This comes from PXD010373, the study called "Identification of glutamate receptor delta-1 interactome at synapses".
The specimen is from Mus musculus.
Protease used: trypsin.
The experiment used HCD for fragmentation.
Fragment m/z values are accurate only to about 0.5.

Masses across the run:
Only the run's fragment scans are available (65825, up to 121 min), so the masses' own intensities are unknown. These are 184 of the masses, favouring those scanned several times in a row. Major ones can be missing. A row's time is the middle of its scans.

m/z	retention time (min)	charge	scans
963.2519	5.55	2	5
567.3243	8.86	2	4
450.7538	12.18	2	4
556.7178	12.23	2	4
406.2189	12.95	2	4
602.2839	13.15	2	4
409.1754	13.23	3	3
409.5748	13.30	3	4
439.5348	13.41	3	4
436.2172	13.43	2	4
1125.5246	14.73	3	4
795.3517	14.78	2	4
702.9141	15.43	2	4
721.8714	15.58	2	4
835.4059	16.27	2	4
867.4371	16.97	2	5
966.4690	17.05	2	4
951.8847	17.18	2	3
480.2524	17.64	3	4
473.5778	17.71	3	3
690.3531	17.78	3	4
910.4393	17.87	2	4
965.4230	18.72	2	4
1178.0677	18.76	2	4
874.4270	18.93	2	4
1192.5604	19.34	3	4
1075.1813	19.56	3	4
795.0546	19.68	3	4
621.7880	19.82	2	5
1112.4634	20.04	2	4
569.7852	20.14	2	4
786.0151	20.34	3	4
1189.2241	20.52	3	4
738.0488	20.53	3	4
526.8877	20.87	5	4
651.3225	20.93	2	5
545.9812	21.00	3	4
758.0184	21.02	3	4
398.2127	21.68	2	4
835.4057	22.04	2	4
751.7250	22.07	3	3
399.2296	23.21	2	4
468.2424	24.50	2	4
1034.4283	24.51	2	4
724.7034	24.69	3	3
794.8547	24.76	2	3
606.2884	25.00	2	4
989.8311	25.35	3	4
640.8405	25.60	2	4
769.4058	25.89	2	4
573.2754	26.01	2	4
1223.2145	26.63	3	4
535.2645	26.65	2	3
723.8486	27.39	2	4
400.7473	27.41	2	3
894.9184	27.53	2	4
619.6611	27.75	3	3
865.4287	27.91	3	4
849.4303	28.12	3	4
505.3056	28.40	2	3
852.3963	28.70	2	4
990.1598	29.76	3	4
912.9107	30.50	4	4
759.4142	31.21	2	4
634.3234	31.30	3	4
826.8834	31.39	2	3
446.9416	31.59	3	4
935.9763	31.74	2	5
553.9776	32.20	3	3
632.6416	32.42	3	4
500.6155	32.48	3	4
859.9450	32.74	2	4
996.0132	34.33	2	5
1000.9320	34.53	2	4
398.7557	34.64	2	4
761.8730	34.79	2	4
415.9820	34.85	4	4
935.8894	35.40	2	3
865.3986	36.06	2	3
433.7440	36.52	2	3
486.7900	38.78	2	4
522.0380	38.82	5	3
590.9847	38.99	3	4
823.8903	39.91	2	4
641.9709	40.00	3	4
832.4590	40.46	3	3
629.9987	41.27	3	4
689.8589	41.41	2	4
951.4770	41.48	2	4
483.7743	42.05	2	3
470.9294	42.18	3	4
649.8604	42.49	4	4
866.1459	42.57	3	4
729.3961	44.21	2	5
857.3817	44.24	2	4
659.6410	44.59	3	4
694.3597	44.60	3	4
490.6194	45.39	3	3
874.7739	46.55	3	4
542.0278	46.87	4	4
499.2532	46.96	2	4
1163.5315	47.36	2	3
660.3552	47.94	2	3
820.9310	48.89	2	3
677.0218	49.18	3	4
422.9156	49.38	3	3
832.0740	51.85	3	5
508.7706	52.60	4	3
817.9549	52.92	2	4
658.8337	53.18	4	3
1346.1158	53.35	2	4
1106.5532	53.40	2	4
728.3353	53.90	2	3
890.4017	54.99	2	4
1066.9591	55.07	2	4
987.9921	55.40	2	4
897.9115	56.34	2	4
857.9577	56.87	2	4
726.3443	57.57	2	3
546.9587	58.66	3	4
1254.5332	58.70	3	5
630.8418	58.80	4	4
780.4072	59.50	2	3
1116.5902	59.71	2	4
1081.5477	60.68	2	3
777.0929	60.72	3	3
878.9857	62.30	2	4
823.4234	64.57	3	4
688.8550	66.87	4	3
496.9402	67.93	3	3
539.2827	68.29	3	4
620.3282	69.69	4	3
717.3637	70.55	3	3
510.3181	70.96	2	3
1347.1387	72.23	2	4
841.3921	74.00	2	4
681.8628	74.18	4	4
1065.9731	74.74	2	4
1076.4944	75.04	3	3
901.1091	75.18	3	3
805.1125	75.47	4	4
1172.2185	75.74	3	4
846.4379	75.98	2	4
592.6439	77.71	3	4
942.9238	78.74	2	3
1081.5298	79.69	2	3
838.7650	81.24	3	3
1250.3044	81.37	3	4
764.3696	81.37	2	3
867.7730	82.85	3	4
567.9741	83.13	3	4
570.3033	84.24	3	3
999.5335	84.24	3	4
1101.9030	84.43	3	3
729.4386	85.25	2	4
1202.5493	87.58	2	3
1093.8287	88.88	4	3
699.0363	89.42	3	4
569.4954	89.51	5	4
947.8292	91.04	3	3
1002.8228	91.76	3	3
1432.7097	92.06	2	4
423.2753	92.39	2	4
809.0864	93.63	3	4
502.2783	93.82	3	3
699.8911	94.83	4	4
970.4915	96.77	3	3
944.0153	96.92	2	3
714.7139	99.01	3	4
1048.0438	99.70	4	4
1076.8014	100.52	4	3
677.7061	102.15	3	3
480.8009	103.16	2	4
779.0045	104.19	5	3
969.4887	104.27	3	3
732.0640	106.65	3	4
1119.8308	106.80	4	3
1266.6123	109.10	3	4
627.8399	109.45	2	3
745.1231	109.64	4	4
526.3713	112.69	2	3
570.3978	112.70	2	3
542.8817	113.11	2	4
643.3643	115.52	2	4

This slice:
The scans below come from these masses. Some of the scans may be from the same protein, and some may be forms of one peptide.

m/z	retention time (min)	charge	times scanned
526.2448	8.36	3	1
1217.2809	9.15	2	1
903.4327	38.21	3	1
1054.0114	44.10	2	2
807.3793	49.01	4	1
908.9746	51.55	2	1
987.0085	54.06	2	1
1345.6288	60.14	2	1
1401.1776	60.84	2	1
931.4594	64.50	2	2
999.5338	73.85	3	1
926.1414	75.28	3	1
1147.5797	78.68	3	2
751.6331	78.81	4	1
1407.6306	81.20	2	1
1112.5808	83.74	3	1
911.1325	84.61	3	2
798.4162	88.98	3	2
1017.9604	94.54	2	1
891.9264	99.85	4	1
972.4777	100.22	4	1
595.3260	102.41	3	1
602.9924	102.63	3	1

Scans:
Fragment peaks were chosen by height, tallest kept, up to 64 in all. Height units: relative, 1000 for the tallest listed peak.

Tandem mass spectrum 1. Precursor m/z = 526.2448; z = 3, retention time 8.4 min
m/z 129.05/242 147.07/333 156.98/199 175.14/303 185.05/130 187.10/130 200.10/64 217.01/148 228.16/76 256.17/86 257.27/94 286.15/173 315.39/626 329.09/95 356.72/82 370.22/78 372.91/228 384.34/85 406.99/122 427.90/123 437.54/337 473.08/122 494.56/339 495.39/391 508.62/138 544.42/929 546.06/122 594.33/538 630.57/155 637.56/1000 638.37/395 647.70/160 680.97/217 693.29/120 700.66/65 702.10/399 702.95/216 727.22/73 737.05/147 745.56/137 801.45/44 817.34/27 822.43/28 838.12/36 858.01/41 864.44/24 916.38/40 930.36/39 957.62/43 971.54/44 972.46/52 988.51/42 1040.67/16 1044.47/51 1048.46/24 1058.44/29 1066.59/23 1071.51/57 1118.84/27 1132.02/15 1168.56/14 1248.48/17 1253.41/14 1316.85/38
Candidate sequences:
#1 SSESVVDEDGGRSPR (0.99)
From: Microtubule-associated serine/threonine-protein kinase 3 (Mast3, Q3U214)
Assignments:
147.07 → a2
156.98 → b2-18 or y1-18
175.14 → y1
315.39 → y6^2+
372.91 → y7^2+
437.54 → y8^2+
494.56 → y9^2+ or b10-18^2+
544.42 → y10^2+
637.56 → y12^2+
702.10 → y13^2+ or b14^2+
745.56 → y14^2+
930.36 → b9-18
988.51 → y9
1044.47 → b11-18

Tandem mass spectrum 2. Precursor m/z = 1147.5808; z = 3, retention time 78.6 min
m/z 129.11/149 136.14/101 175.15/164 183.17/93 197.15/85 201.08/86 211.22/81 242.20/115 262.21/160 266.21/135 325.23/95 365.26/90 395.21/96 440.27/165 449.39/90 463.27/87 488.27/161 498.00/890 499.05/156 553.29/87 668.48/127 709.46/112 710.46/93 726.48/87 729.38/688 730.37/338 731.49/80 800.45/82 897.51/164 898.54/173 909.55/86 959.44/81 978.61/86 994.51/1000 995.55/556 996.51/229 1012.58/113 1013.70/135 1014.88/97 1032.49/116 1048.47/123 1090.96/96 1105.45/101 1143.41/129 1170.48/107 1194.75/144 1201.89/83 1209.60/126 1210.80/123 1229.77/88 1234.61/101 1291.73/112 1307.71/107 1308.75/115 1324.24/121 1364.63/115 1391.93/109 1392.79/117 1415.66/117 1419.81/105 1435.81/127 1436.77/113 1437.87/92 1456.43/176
Candidate sequences:
#1 QLGLAKDPLEEIQPLNDLDESQPPAPGSPESR (0.90)
From: Microtubule-associated serine/threonine-protein kinase 3 (Mast3, Q3U214)
Assignments:
175.15 → y1
242.20 → b2
262.21 → y2
365.26 → y7^2+
449.39 → y9^2+
488.27 → y4
498.00 → y10^2+
709.46 → b7-17
726.48 → b7
729.38 → y7
730.37 → y7 13C
800.45 → y8
897.51 → y9
898.54 → y17^2+
994.51 → y10
995.55 → y10 13C
1194.75 → b11
1209.60 → y12
1307.71 → b12
1415.66 → y26^2+
1435.81 → b13
1436.77 → b13 13C

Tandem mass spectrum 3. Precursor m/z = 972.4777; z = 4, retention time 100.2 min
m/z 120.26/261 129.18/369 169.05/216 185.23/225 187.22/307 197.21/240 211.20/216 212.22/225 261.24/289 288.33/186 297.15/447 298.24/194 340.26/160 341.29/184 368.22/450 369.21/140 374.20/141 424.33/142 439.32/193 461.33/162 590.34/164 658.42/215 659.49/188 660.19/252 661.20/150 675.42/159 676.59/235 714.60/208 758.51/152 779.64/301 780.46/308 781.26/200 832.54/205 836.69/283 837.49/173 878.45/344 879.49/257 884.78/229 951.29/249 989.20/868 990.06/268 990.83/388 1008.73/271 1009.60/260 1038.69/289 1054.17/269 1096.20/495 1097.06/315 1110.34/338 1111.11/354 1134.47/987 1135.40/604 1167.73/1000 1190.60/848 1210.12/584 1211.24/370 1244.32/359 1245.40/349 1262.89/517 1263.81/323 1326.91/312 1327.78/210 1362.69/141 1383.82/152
Candidate sequences:
#1 EGAGAVDEEDFIKAFDDVPVVQIYSSRDLEESINK via the M+2 peak (0.99)
From: CLIP-associating protein 1 (Clasp1, Q80TV8)
Assignments:
120.26 → Imm-F
129.18 → y1-18
169.05 → b2-18
187.22 → b2
261.24 → y2
297.15 → b4-18
368.22 → b5-18
369.21 → b5-18 13C
374.20 → y3
461.33 → y4
590.34 → y5
832.54 → y7
989.20 → y17^2+
1038.69 → y18^2+
1096.20 → y19^2+ or y28^3+
1134.47 → y29^3+
1167.73 → y30^3+
1190.60 → y10
1210.12 → y32^3+
1262.89 → y22^2+
1326.91 → y23^2+

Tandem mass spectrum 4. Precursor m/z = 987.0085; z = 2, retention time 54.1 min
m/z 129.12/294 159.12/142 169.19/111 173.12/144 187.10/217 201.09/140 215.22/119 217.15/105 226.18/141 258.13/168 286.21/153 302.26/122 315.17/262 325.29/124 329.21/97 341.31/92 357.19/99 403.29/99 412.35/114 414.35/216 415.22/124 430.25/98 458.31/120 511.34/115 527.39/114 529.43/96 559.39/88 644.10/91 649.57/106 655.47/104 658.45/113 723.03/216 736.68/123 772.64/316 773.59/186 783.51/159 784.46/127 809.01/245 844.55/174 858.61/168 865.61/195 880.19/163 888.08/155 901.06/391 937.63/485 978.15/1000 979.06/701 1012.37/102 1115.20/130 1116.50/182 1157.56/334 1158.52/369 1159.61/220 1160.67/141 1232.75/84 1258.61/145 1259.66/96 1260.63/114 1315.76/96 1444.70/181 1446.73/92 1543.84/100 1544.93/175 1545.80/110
Candidate sequences: not identified

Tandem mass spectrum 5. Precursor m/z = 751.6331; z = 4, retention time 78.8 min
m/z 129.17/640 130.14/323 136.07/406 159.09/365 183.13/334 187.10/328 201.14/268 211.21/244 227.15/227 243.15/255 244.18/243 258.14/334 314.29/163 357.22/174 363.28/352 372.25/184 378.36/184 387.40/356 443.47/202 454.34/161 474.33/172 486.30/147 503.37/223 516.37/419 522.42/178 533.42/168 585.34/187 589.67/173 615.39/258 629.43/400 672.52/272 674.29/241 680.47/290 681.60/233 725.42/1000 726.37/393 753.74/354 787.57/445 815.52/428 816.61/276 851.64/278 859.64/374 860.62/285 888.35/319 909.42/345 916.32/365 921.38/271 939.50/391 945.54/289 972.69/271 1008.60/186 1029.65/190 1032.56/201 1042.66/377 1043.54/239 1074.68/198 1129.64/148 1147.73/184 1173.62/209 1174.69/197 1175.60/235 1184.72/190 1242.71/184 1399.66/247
Candidate sequences:
#1 AWIDKAEEVMLAEENKNSGTSALEVLR (0.90)
From: Voltage-dependent R-type calcium channel subunit alpha-1E (Cacna1e, Q61290)
Assignments:
159.09 → Imm-W
258.14 → b2
387.40 → y3
486.30 → b4
516.37 → y4
629.43 → y5
787.57 → y7
859.64 → y16^2+
888.35 → y8
916.32 → y17^2+ or y25^3+
945.54 → y9
1032.56 → y10
1042.66 → b9
1043.54 → b9 13C
1129.64 → y11-17
1173.62 → b10

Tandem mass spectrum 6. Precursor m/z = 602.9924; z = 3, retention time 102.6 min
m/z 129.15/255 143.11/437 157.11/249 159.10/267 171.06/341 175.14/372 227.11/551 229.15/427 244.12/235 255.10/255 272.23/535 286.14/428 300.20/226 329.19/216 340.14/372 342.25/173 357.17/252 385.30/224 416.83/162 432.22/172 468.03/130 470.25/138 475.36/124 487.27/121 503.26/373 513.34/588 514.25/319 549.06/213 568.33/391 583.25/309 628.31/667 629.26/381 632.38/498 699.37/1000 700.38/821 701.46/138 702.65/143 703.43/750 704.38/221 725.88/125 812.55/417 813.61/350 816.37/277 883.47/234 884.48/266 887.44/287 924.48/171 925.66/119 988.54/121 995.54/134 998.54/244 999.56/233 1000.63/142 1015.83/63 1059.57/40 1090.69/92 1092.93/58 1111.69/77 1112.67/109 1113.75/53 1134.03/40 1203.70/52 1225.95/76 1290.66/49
Candidate sequences:
#1 LDGAPELLDALADQLPR (0.99)
From: Fibrinogen C domain-containing protein 1 (Fibcd1, A2AV25)
Assignments:
157.11 → y1-18
175.14 → y1
229.15 → b2
255.10 → y2-17
272.23 → y2
286.14 → b3
329.19 → a4
357.17 → b4
385.30 → y3
513.34 → y4
583.25 → b6
628.31 → y5
699.37 → y6
725.88 → y13^2+
812.55 → y7
883.47 → y8
924.48 → b9
925.66 → b9 13C
995.54 → b10
998.54 → y9
1111.69 → y10

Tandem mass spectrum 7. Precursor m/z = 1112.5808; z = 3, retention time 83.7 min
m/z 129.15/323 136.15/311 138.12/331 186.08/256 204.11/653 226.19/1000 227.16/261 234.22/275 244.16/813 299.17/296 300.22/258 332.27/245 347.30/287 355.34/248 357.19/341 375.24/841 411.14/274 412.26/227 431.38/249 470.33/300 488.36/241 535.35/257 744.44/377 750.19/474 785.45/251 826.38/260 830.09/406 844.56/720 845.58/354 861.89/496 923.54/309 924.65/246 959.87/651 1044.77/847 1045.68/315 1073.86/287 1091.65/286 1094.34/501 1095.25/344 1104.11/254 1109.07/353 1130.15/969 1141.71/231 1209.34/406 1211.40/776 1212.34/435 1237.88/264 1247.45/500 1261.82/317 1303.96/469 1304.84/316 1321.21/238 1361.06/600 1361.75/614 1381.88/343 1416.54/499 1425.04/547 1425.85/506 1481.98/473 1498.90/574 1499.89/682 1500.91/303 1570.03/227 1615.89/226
Candidate sequences:
#1 GSVMIQNNAYAVAVANYAPNLSKDPVLSTISK (0.99)
From: Gamma-aminobutyric acid receptor subunit alpha-2 (Gabra2, P26048)
Assignments:
129.15 → y1-18
136.15 → Imm-Y
226.19 → b3-18
234.22 → y2
244.16 → b3
347.30 → y3
357.19 → b4-18
375.24 → b4
431.38 → y4-17
470.33 → b5-18
488.36 → b5
535.35 → y5
750.19 → y14^2+
785.45 → y15^2+
826.38 → b8-18
844.56 → y8
845.58 → y8 13C
959.87 → y18^2+
1044.77 → y20^2+
1094.34 → y21^2+
1211.40 → y23^2+
1237.88 → b24-18^2+ or y24-18^2+
1303.96 → y25^2+
1361.06 → y26^2+
1425.04 → y27^2+
1498.90 → y14
1570.03 → y15

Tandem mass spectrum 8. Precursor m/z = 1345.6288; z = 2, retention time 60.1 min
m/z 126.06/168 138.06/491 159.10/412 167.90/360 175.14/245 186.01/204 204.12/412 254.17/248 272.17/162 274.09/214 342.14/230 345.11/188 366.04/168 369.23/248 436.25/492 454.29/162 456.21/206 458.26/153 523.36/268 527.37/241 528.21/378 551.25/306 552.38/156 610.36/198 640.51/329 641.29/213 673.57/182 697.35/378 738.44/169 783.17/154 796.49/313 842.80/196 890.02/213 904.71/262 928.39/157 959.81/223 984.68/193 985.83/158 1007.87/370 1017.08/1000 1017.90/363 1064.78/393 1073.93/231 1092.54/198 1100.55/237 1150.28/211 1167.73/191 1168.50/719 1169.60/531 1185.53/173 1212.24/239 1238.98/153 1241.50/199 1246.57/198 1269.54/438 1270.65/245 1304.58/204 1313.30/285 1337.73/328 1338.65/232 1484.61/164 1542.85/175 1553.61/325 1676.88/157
Candidate sequences:
#1 WSLASLPSSGYGTNTPSSTVSSSSSSR (0.99)
From: Microtubule-associated serine/threonine-protein kinase 3 (Mast3, Q3U214)
Assignments:
175.14 → y1
274.09 → b2
369.23 → b3-18
436.25 → y4
458.26 → b4
523.36 → y5
527.37 → b5-18
610.36 → y6
640.51 → b6-18
697.35 → y7
796.49 → y8
984.68 → y10
1017.08 → y21^2+
1073.93 → y22^2+
1168.50 → y12
1169.60 → y12 13C
1269.54 → y13
1270.65 → y13 13C
1484.61 → y15

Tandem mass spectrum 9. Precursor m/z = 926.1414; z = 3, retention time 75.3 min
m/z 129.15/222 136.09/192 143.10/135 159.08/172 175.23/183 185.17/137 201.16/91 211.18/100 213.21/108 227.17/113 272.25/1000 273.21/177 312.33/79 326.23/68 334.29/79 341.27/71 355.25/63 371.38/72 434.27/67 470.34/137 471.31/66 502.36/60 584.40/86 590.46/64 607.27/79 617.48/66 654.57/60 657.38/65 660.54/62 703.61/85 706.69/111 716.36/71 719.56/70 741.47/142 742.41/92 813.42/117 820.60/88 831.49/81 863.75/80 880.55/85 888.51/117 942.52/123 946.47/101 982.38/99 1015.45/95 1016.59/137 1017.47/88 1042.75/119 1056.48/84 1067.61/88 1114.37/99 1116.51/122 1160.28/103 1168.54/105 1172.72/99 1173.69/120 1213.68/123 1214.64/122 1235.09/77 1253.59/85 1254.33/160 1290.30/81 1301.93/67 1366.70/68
Candidate sequences:
#1 VAYVQLAHGQTFTFPDLFPEKDPR (0.99)
From: Large ribosomal subunit protein uL23m (Mrpl23, O35972)
Assignments:
136.09 → Imm-Y
143.10 → a2
175.23 → y1
272.25 → y2
334.29 → b3
371.38 → y6^2+
470.34 → b9^2+
657.38 → b6-17
741.47 → y6
888.51 → y7
1016.59 → y17^2+
1067.61 → b10
1116.51 → y9
1168.54 → b11
1172.72 → y20^2+
1213.68 → y10
1253.59 → b22^2+
1301.93 → b23^2+

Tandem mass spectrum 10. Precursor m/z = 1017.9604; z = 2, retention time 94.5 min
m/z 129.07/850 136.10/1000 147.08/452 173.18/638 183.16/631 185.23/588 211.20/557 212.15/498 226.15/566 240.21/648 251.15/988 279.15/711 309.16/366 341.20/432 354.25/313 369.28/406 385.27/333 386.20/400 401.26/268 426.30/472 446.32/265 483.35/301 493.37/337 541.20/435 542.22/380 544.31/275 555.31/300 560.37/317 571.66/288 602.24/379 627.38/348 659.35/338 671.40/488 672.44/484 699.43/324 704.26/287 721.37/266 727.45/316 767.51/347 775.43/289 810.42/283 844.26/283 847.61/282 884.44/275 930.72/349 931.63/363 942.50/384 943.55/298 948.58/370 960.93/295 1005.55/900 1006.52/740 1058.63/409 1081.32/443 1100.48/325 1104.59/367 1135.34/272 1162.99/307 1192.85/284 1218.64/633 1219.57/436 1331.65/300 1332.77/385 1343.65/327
Candidate sequences:
#1 DYFDYINVGSWDNGELK (0.99)
From: Metabotropic glutamate receptor 5 (Grm5, Q3UVX5)
Assignments:
136.10 → Imm-Y
147.08 → y1
251.15 → a2
279.15 → b2
426.30 → b3
446.32 → y4
541.20 → b4
560.37 → y5
704.26 → b5
948.58 → y8
960.93 → y16^2+
1005.55 → y9
1104.59 → y10
1218.64 → y11
1219.57 → y11 13C
1331.65 → y12

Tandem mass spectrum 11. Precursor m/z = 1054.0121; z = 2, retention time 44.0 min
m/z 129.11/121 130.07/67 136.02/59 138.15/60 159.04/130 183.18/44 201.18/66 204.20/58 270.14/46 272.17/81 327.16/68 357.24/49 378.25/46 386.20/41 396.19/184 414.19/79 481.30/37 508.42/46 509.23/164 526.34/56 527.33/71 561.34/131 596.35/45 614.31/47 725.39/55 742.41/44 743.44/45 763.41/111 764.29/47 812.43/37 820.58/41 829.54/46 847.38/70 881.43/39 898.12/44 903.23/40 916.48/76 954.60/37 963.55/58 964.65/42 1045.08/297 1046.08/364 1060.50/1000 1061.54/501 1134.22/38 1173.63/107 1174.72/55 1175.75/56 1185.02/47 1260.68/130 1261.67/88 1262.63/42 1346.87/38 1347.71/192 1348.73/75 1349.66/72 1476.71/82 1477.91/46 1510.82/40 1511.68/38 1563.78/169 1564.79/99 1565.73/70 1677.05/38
Candidate sequences:
#1 QGTGSLSESSIPSISDTSTPR (0.99)
From: Voltage-dependent R-type calcium channel subunit alpha-1E (Cacna1e, Q61290)
Assignments:
270.14 → b3-17
272.17 → y2
327.16 → b4-17
414.19 → b5-17
526.34 → b6-18
527.33 → b6-17
561.34 → y5
614.31 → b7-17
742.41 → b8-18
743.44 → b8-17
763.41 → y7
764.29 → y7 13C
829.54 → b9-18
847.38 → b9
916.48 → b10-18
963.55 → y9
964.65 → y9 13C
1045.08 → precursor-18^2+
1060.50 → y10
1061.54 → y10 13C
1173.63 → y11
1174.72 → y11 13C
1260.68 → y12
1261.67 → y12 13C
1347.71 → y13
1348.73 → y13 13C
1476.71 → y14
1477.91 → y14 13C
1563.78 → y15
1564.79 → y15 13C

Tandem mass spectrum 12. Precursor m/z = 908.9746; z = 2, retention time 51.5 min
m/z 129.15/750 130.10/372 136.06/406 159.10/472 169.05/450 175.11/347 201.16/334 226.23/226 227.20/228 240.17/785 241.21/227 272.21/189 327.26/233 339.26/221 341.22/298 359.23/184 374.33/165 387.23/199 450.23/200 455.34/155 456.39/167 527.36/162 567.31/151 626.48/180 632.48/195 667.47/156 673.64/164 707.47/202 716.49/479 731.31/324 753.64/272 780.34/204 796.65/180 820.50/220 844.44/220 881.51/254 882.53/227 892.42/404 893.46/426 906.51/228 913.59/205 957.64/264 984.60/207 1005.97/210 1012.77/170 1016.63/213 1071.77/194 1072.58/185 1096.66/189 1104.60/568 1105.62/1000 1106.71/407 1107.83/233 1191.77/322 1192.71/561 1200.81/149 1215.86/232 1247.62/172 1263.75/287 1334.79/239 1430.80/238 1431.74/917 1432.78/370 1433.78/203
Candidate sequences:
#1 VSAEPAASPYLVSGEALR (0.99)
From: Src homology 2 domain-containing transforming protein C3 (Shc3, A0A5F8MPM1)
Assignments:
136.06 → Imm-Y
159.10 → a2
169.05 → b2-18
175.11 → y1
240.17 → b3-18
341.22 → y3-18
359.23 → y3
387.23 → b4
456.39 → a5
527.36 → a6 or y5-18
626.48 → b7
632.48 → y6
667.47 → y13^2+
731.31 → y7
780.34 → y15^2+
844.44 → y8
1104.60 → y10
1191.77 → y11
1430.80 → y14

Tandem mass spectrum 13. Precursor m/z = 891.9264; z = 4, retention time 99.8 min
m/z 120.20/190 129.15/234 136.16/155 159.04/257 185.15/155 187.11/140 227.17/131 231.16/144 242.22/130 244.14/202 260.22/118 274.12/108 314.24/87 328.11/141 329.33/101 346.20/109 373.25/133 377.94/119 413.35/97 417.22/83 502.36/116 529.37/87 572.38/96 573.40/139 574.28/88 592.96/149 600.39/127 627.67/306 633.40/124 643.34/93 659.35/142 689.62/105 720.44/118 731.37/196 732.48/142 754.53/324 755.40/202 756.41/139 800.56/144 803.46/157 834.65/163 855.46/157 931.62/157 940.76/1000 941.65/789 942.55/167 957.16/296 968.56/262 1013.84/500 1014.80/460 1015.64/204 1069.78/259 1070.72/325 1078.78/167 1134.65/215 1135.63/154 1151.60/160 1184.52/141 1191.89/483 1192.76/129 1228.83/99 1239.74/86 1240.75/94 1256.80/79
Candidate sequences:
#1 SALKEAMFDDDADQFPDDLSLDHSDLVAELLK via the M+1 peak (0.90)
From: CLIP-associating protein 2 (Clasp2, Q8BRT1)
Assignments:
120.20 → Imm-F
129.15 → y1-18
159.04 → b2
187.11 → y3^2+
242.22 → y2-18
244.14 → a3
260.22 → y2
373.25 → y3
502.36 → y4
529.37 → b5
572.38 → a6
573.40 → y5
600.39 → b6
627.67 → y17^3+
720.44 → y13^2+
731.37 → b7
834.65 → y15^2+
940.76 → y17^2+
1013.84 → y18^2+
1228.83 → y22^2+
1239.74 → y11

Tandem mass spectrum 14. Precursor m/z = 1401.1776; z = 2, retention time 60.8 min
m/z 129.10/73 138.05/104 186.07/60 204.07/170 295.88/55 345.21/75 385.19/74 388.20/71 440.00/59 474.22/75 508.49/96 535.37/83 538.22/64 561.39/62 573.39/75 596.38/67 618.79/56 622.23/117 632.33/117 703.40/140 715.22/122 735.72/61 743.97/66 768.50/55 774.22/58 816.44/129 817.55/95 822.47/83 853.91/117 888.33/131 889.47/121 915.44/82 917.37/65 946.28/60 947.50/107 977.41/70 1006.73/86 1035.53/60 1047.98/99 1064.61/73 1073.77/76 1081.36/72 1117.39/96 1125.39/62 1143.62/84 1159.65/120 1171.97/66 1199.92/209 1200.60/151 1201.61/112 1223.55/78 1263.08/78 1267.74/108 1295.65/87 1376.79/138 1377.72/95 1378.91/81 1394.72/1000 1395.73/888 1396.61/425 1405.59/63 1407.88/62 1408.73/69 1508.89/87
Candidate sequences:
#1 VSSSSGSPAFSSAAALPPGSYASLDGTTTK (0.90)
From: a variant or close relative of CLIP-associating protein 1 (Clasp1, Q80TV8)
Assignments:
129.10 → y1-18
622.23 → y6
816.44 → y17-18^2+
822.47 → y8
977.41 → b11-17
1081.36 → b12
1143.62 → y11
1200.60 → y12
1201.61 → y12 13C
1223.55 → b14
1376.79 → y14-18
1394.72 → y14
1395.73 → y14 13C
1407.88 → b16

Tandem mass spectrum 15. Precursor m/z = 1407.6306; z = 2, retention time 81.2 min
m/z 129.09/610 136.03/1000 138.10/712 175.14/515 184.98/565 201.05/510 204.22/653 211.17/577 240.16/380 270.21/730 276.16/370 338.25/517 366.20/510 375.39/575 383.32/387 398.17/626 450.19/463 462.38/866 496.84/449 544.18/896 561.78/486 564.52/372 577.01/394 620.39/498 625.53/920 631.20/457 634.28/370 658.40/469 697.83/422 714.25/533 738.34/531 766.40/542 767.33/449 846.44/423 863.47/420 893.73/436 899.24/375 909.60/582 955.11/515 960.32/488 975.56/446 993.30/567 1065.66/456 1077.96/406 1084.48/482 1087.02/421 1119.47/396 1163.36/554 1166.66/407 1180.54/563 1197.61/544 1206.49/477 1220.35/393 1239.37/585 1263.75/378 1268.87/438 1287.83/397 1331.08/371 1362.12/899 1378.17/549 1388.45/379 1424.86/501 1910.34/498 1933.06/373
Candidate sequences:
#1 SYSPSMLDYDTENLNSEEIYSSLR via the M+1 peak (0.90)
From: CLIP-associating protein 1 (Clasp1, Q80TV8)
Assignments:
136.03 → Imm-Y
175.14 → y1
270.21 → y2-18
338.25 → b3
375.39 → y3
462.38 → y4
625.53 → y5
738.34 → y6
766.40 → b7
863.47 → b8-18
1197.61 → y10
1424.86 → y12
1933.06 → y16

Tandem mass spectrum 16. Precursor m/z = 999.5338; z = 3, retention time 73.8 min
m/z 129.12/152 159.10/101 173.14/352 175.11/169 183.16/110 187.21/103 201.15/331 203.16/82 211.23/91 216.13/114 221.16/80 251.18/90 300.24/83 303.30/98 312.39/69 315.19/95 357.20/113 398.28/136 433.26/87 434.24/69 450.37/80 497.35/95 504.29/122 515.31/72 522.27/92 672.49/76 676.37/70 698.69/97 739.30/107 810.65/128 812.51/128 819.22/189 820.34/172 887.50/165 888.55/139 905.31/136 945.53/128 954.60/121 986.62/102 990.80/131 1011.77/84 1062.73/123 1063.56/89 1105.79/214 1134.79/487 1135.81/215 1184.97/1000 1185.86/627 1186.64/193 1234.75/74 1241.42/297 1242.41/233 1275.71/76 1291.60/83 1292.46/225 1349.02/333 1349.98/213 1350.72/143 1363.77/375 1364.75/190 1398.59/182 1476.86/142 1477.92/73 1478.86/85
Candidate sequences:
#1 TVVNTITGSTN(deam)VGDQLPTGQLSVVPWRR (0.55)
#2 TVVNTITGSTNVGDQLPTGQ(deam)LSVVPWRR (0.20)
#3 TVVNTITGSTNVGDQ(deam)LPTGQLSVVPWRR (0.15)
The peaks do not settle the modification site.
From: AP-3 complex subunit mu-2 (Ap3m2, Q8R2R9)
Assignments, assuming the first:
159.10 → Imm-W
173.14 → a2
175.11 → y1
183.16 → b2-18
201.15 → b2
300.24 → b3
357.20 → y5^2+
450.37 → y7^2+
497.35 → b5-18
515.31 → b5
698.69 → y12^2+
812.51 → y6
819.22 → y14^2+
905.31 → y16^2+
945.53 → y17-18^2+
954.60 → y17^2+
1062.73 → y19^2+
1134.79 → y21^2+
1184.97 → y22^2+
1292.46 → y24^2+
1349.02 → y25^2+
1398.59 → y26^2+

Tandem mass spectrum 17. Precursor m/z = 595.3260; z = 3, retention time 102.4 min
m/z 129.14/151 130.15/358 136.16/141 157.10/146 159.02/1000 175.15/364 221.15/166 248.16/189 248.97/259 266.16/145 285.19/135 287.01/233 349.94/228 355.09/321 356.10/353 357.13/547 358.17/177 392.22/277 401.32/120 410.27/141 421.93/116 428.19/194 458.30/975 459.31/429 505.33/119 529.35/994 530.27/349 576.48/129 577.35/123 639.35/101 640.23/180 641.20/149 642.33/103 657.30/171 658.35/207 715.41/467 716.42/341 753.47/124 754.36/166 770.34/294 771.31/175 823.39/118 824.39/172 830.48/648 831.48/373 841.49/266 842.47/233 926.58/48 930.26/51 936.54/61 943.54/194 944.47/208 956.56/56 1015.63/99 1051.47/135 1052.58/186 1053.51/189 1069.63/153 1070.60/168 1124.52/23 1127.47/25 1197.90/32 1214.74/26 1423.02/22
Candidate sequences:
#1 QHPFFLALDWAGLLR (0.99)
From: Microtubule-associated serine/threonine-protein kinase 3 (Mast3, Q3U214)
Assignments:
157.10 → y1-18
159.02 → Imm-W
175.15 → y1
248.16 → b2-18
266.16 → b2
401.32 → y3
458.30 → y4
529.35 → y5
530.27 → y5 13C
639.35 → b5-18
640.23 → b5-17
657.30 → b5
715.41 → y6
753.47 → b6-17
770.34 → b6
771.31 → b6 13C
823.39 → b7-18
824.39 → b7-17
830.48 → y7
831.48 → y7 13C
841.49 → b7
936.54 → b8-18
943.54 → y8
1069.63 → b9
1127.47 → y10

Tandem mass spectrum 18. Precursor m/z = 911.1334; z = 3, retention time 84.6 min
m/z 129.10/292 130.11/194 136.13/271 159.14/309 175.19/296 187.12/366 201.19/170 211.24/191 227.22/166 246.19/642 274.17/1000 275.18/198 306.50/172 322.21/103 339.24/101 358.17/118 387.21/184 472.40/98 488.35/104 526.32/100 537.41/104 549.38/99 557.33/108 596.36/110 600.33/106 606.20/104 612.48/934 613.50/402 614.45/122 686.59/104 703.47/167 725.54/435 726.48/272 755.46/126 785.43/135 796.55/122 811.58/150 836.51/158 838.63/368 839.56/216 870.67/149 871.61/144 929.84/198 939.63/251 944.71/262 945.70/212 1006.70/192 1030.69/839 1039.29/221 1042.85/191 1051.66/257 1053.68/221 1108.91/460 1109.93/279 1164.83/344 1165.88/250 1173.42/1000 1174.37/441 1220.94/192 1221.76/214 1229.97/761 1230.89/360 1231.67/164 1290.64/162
Candidate sequences:
#1 SWIEDNVFRTDNNSNTLLPLQVR (0.99)
From: Cytoplasmic polyadenylation element-binding protein 2 (Cpeb2, Q812E0)
Assignments:
159.14 → Imm-W
175.19 → y1
246.19 → a2
274.17 → b2 or y2
387.21 → b3
488.35 → a4
612.48 → y5
613.50 → y5 13C
725.54 → y6
796.55 → b13^2+
838.63 → y7
839.56 → y7 13C
939.63 → y8
944.71 → y16^2+
1053.68 → y9
1108.91 → y19^2+ or b19^2+
1173.42 → y20^2+
1229.97 → y21^2+ or b21^2+

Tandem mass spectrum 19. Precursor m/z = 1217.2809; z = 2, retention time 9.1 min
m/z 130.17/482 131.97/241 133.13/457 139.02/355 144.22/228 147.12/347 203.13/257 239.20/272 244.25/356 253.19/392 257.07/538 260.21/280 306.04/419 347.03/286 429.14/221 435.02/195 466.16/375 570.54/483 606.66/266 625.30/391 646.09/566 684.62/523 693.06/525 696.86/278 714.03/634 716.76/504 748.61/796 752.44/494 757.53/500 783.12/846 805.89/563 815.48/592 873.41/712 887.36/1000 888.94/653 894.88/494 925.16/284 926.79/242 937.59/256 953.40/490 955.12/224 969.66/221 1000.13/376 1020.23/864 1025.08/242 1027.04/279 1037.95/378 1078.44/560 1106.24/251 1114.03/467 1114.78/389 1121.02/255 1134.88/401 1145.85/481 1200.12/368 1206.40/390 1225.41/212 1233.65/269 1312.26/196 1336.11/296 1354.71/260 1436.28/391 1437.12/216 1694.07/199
Candidate sequences: no peptide assigned

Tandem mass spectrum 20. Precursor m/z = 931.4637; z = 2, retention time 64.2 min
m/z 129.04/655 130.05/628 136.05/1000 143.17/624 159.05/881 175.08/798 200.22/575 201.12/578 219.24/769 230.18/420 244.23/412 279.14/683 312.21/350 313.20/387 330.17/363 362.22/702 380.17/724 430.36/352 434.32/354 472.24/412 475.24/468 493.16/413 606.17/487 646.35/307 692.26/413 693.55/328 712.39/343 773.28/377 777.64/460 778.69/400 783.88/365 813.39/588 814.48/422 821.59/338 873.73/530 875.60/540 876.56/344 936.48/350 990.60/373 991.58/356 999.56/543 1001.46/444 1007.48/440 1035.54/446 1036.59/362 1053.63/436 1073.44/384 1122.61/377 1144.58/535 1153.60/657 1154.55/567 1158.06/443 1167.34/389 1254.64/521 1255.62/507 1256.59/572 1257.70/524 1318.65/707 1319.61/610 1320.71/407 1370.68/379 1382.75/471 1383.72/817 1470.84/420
Candidate sequences:
#1 YDTLIIRDYTQSSSSL (0.99)
From: Metabotropic glutamate receptor 5 (Grm5, Q3UVX5)
Assignments:
219.24 → y2
279.14 → b2
380.17 → b3
475.24 → b4-18
493.16 → b4
875.60 → b7
876.56 → b7 13C
990.60 → b8
1153.60 → b9
1154.55 → b9 13C
1254.64 → b10
1255.62 → b10 13C
1256.59 → y11
1257.70 → y11 13C
1382.75 → b11

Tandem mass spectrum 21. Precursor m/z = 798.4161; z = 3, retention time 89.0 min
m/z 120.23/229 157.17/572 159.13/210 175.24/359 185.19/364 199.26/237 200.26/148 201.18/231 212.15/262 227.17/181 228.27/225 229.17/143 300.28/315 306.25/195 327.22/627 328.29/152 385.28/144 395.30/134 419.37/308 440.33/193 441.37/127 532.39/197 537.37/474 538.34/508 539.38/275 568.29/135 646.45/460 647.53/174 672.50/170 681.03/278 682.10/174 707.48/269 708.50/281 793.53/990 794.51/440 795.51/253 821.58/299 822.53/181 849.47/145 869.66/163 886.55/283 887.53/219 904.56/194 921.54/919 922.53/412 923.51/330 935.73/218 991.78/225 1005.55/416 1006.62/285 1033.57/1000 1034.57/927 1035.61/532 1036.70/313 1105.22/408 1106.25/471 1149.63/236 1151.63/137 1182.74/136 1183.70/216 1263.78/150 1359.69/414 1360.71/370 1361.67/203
Candidate sequences:
#1 ALDITRESFPNDLQFNILMR (0.99)
From: CLIP-associating protein 2 (Clasp2, Q8BRT1)
Assignments:
120.23 → Imm-F
157.17 → a2 or y1-18
175.24 → y1
185.19 → b2
300.28 → b3
306.25 → y2
385.28 → a4
395.30 → b4-18
419.37 → y3
532.39 → y4
646.45 → y5
647.53 → y5 13C
681.03 → y11^2+
793.53 → y6
794.51 → y6 13C
886.55 → b8
904.56 → y7-17
921.54 → y7
922.53 → y7 13C
1033.57 → b9
1105.22 → y18^2+
1149.63 → y9
1263.78 → y10
1359.69 → b12

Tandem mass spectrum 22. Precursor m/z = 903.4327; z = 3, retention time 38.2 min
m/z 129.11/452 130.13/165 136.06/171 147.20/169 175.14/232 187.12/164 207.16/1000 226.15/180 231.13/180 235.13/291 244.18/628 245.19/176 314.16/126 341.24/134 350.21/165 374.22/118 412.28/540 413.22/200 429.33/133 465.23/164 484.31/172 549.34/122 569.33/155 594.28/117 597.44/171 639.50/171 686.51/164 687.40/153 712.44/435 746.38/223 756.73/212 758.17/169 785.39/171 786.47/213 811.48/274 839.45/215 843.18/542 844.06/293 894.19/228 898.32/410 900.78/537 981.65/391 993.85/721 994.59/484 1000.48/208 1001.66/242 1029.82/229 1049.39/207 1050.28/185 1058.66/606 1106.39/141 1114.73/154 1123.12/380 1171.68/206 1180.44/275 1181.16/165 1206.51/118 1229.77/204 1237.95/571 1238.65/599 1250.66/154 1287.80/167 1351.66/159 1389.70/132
Candidate sequences:
#1 SFDDEESVDGNRPSSAASAFKVPAPK (0.99)
From: CLIP-associating protein 2 (Clasp2, Q8BRT1)
Assignments:
129.11 → y1-18
147.20 → y1
207.16 → a2
226.15 → y2-18
235.13 → b2
244.18 → y2
350.21 → b3
412.28 → y4
413.22 → y4 13C
429.33 → y8^2+
465.23 → b4
594.28 → b5
639.50 → y6
786.47 → y7
843.18 → y17^2+
900.78 → y18^2+
993.85 → y20^2+
1180.44 → y23^2+
1237.95 → y24^2+
1351.66 → b12

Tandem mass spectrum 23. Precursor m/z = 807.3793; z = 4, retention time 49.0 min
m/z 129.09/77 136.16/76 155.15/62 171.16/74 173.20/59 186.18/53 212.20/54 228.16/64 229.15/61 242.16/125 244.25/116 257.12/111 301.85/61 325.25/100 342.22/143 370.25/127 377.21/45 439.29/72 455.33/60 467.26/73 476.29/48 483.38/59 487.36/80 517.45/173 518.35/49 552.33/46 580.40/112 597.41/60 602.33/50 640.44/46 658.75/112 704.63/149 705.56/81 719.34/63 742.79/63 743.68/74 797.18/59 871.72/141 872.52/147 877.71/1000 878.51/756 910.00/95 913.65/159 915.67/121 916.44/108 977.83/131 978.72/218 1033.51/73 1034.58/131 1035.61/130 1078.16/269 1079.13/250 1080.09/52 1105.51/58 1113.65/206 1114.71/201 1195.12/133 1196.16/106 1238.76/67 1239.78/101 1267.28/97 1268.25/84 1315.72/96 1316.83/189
Candidate sequences:
#1 LGAGALNPGSYASLEDTSDKMDGTASDDGRVR (0.99)
From: CLIP-associating protein 2 (Clasp2, Q8BRT1)
Assignments:
136.16 → Imm-Y
171.16 → b2
242.16 → b3
244.25 → y4^2+
257.12 → y2-17
301.85 → y5^2+
342.22 → a5
370.25 → b5
455.33 → a6
483.38 → b6
487.36 → y4
517.45 → y10^2+
580.40 → b7-17 or b13^2+
597.41 → b7
602.33 → y5
640.44 → y12^2+
704.63 → y13^2+
719.34 → y20^3+
742.79 → y21^3+
797.18 → y22^3+
877.71 → y25^3+
913.65 → y17^2+
915.67 → y26^3+
977.83 → y18^2+
1033.51 → y10
1034.58 → y19^2+
1078.16 → y20^2+
1113.65 → y21^2+
1195.12 → y22^2+
1238.76 → y23^2+
1267.28 → y24^2+
1315.72 → y25^2+

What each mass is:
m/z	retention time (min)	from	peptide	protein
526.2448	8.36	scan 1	SSESVVDEDGGRSPR	Mast3
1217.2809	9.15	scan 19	unlabelled	-
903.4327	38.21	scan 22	SFDDEESVDGNRPSSAASAFKVPAPK	Clasp2
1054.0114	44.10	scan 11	QGTGSLSESSIPSISDTSTPR	Cacna1e
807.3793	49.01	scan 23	LGAGALNPGSYASLEDTSDKMDGTASDDGRVR	Clasp2
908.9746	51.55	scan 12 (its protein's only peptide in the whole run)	VSAEPAASPYLVSGEALR	Shc3 (rests on one peptide)
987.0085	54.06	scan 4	unlabelled	-
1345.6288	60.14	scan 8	WSLASLPSSGYGTNTPSSTVSSSSSSR	Mast3
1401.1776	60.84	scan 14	VSSSSGSPAFSSAAALPPGSYASLDGTTTK	a variant or close relative of Clasp1
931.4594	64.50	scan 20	YDTLIIRDYTQSSSSL	Grm5
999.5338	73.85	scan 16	TVVNTITGSTN(deam)VGDQLPTGQLSVVPWRR (site uncertain)	Ap3m2
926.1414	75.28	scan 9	VAYVQLAHGQTFTFPDLFPEKDPR	Mrpl23
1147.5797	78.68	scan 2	QLGLAKDPLEEIQPLNDLDESQPPAPGSPESR	Mast3
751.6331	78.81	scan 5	AWIDKAEEVMLAEENKNSGTSALEVLR	Cacna1e
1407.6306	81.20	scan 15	SYSPSMLDYDTENLNSEEIYSSLR via the M+1 peak	Clasp1
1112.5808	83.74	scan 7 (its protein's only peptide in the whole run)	GSVMIQNNAYAVAVANYAPNLSKDPVLSTISK	Gabra2 (rests on one peptide)
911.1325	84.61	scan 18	SWIEDNVFRTDNNSNTLLPLQVR	Cpeb2
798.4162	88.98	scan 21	ALDITRESFPNDLQFNILMR	Clasp2
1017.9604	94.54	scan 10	DYFDYINVGSWDNGELK	Grm5
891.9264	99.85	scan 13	SALKEAMFDDDADQFPDDLSLDHSDLVAELLK via the M+1 peak	Clasp2
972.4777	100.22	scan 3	EGAGAVDEEDFIKAFDDVPVVQIYSSRDLEESINK via the M+2 peak	Clasp1
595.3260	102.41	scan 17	QHPFFLALDWAGLLR	Mast3
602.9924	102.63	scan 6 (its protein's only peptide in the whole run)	LDGAPELLDALADQLPR	Fibcd1 (rests on one peptide)

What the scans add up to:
- Scans 1, 2, 8 and 17: 4 peptides of Microtubule-associated serine/threonine-protein kinase 3 (Mast3, Q3U214). These scans cover residues 106-132, 156-170, 343-374 and 658-672 of its 1321 residues.
- Scans 3, 14 and 15: 3 peptides of CLIP-associating protein 1 (Clasp1, Q80TV8) or of its close relatives.
- Scans 5 and 11: 2 peptides of Voltage-dependent R-type calcium channel subunit alpha-1E (Cacna1e, Q61290). These scans cover residues 386-412 and 2093-2113 of its 2272 residues.
- Scans 10 and 20: 2 peptides of Metabotropic glutamate receptor 5 (Grm5, Q3UVX5). These scans cover residues 476-492 and 1188-1203 of its 1203 residues.
- Scans 13, 21, 22 and 23: 4 peptides of CLIP-associating protein 2 (Clasp2, Q8BRT1). These scans cover residues 14-39, 401-432, 752-771 and 1026-1057 of its 1286 residues.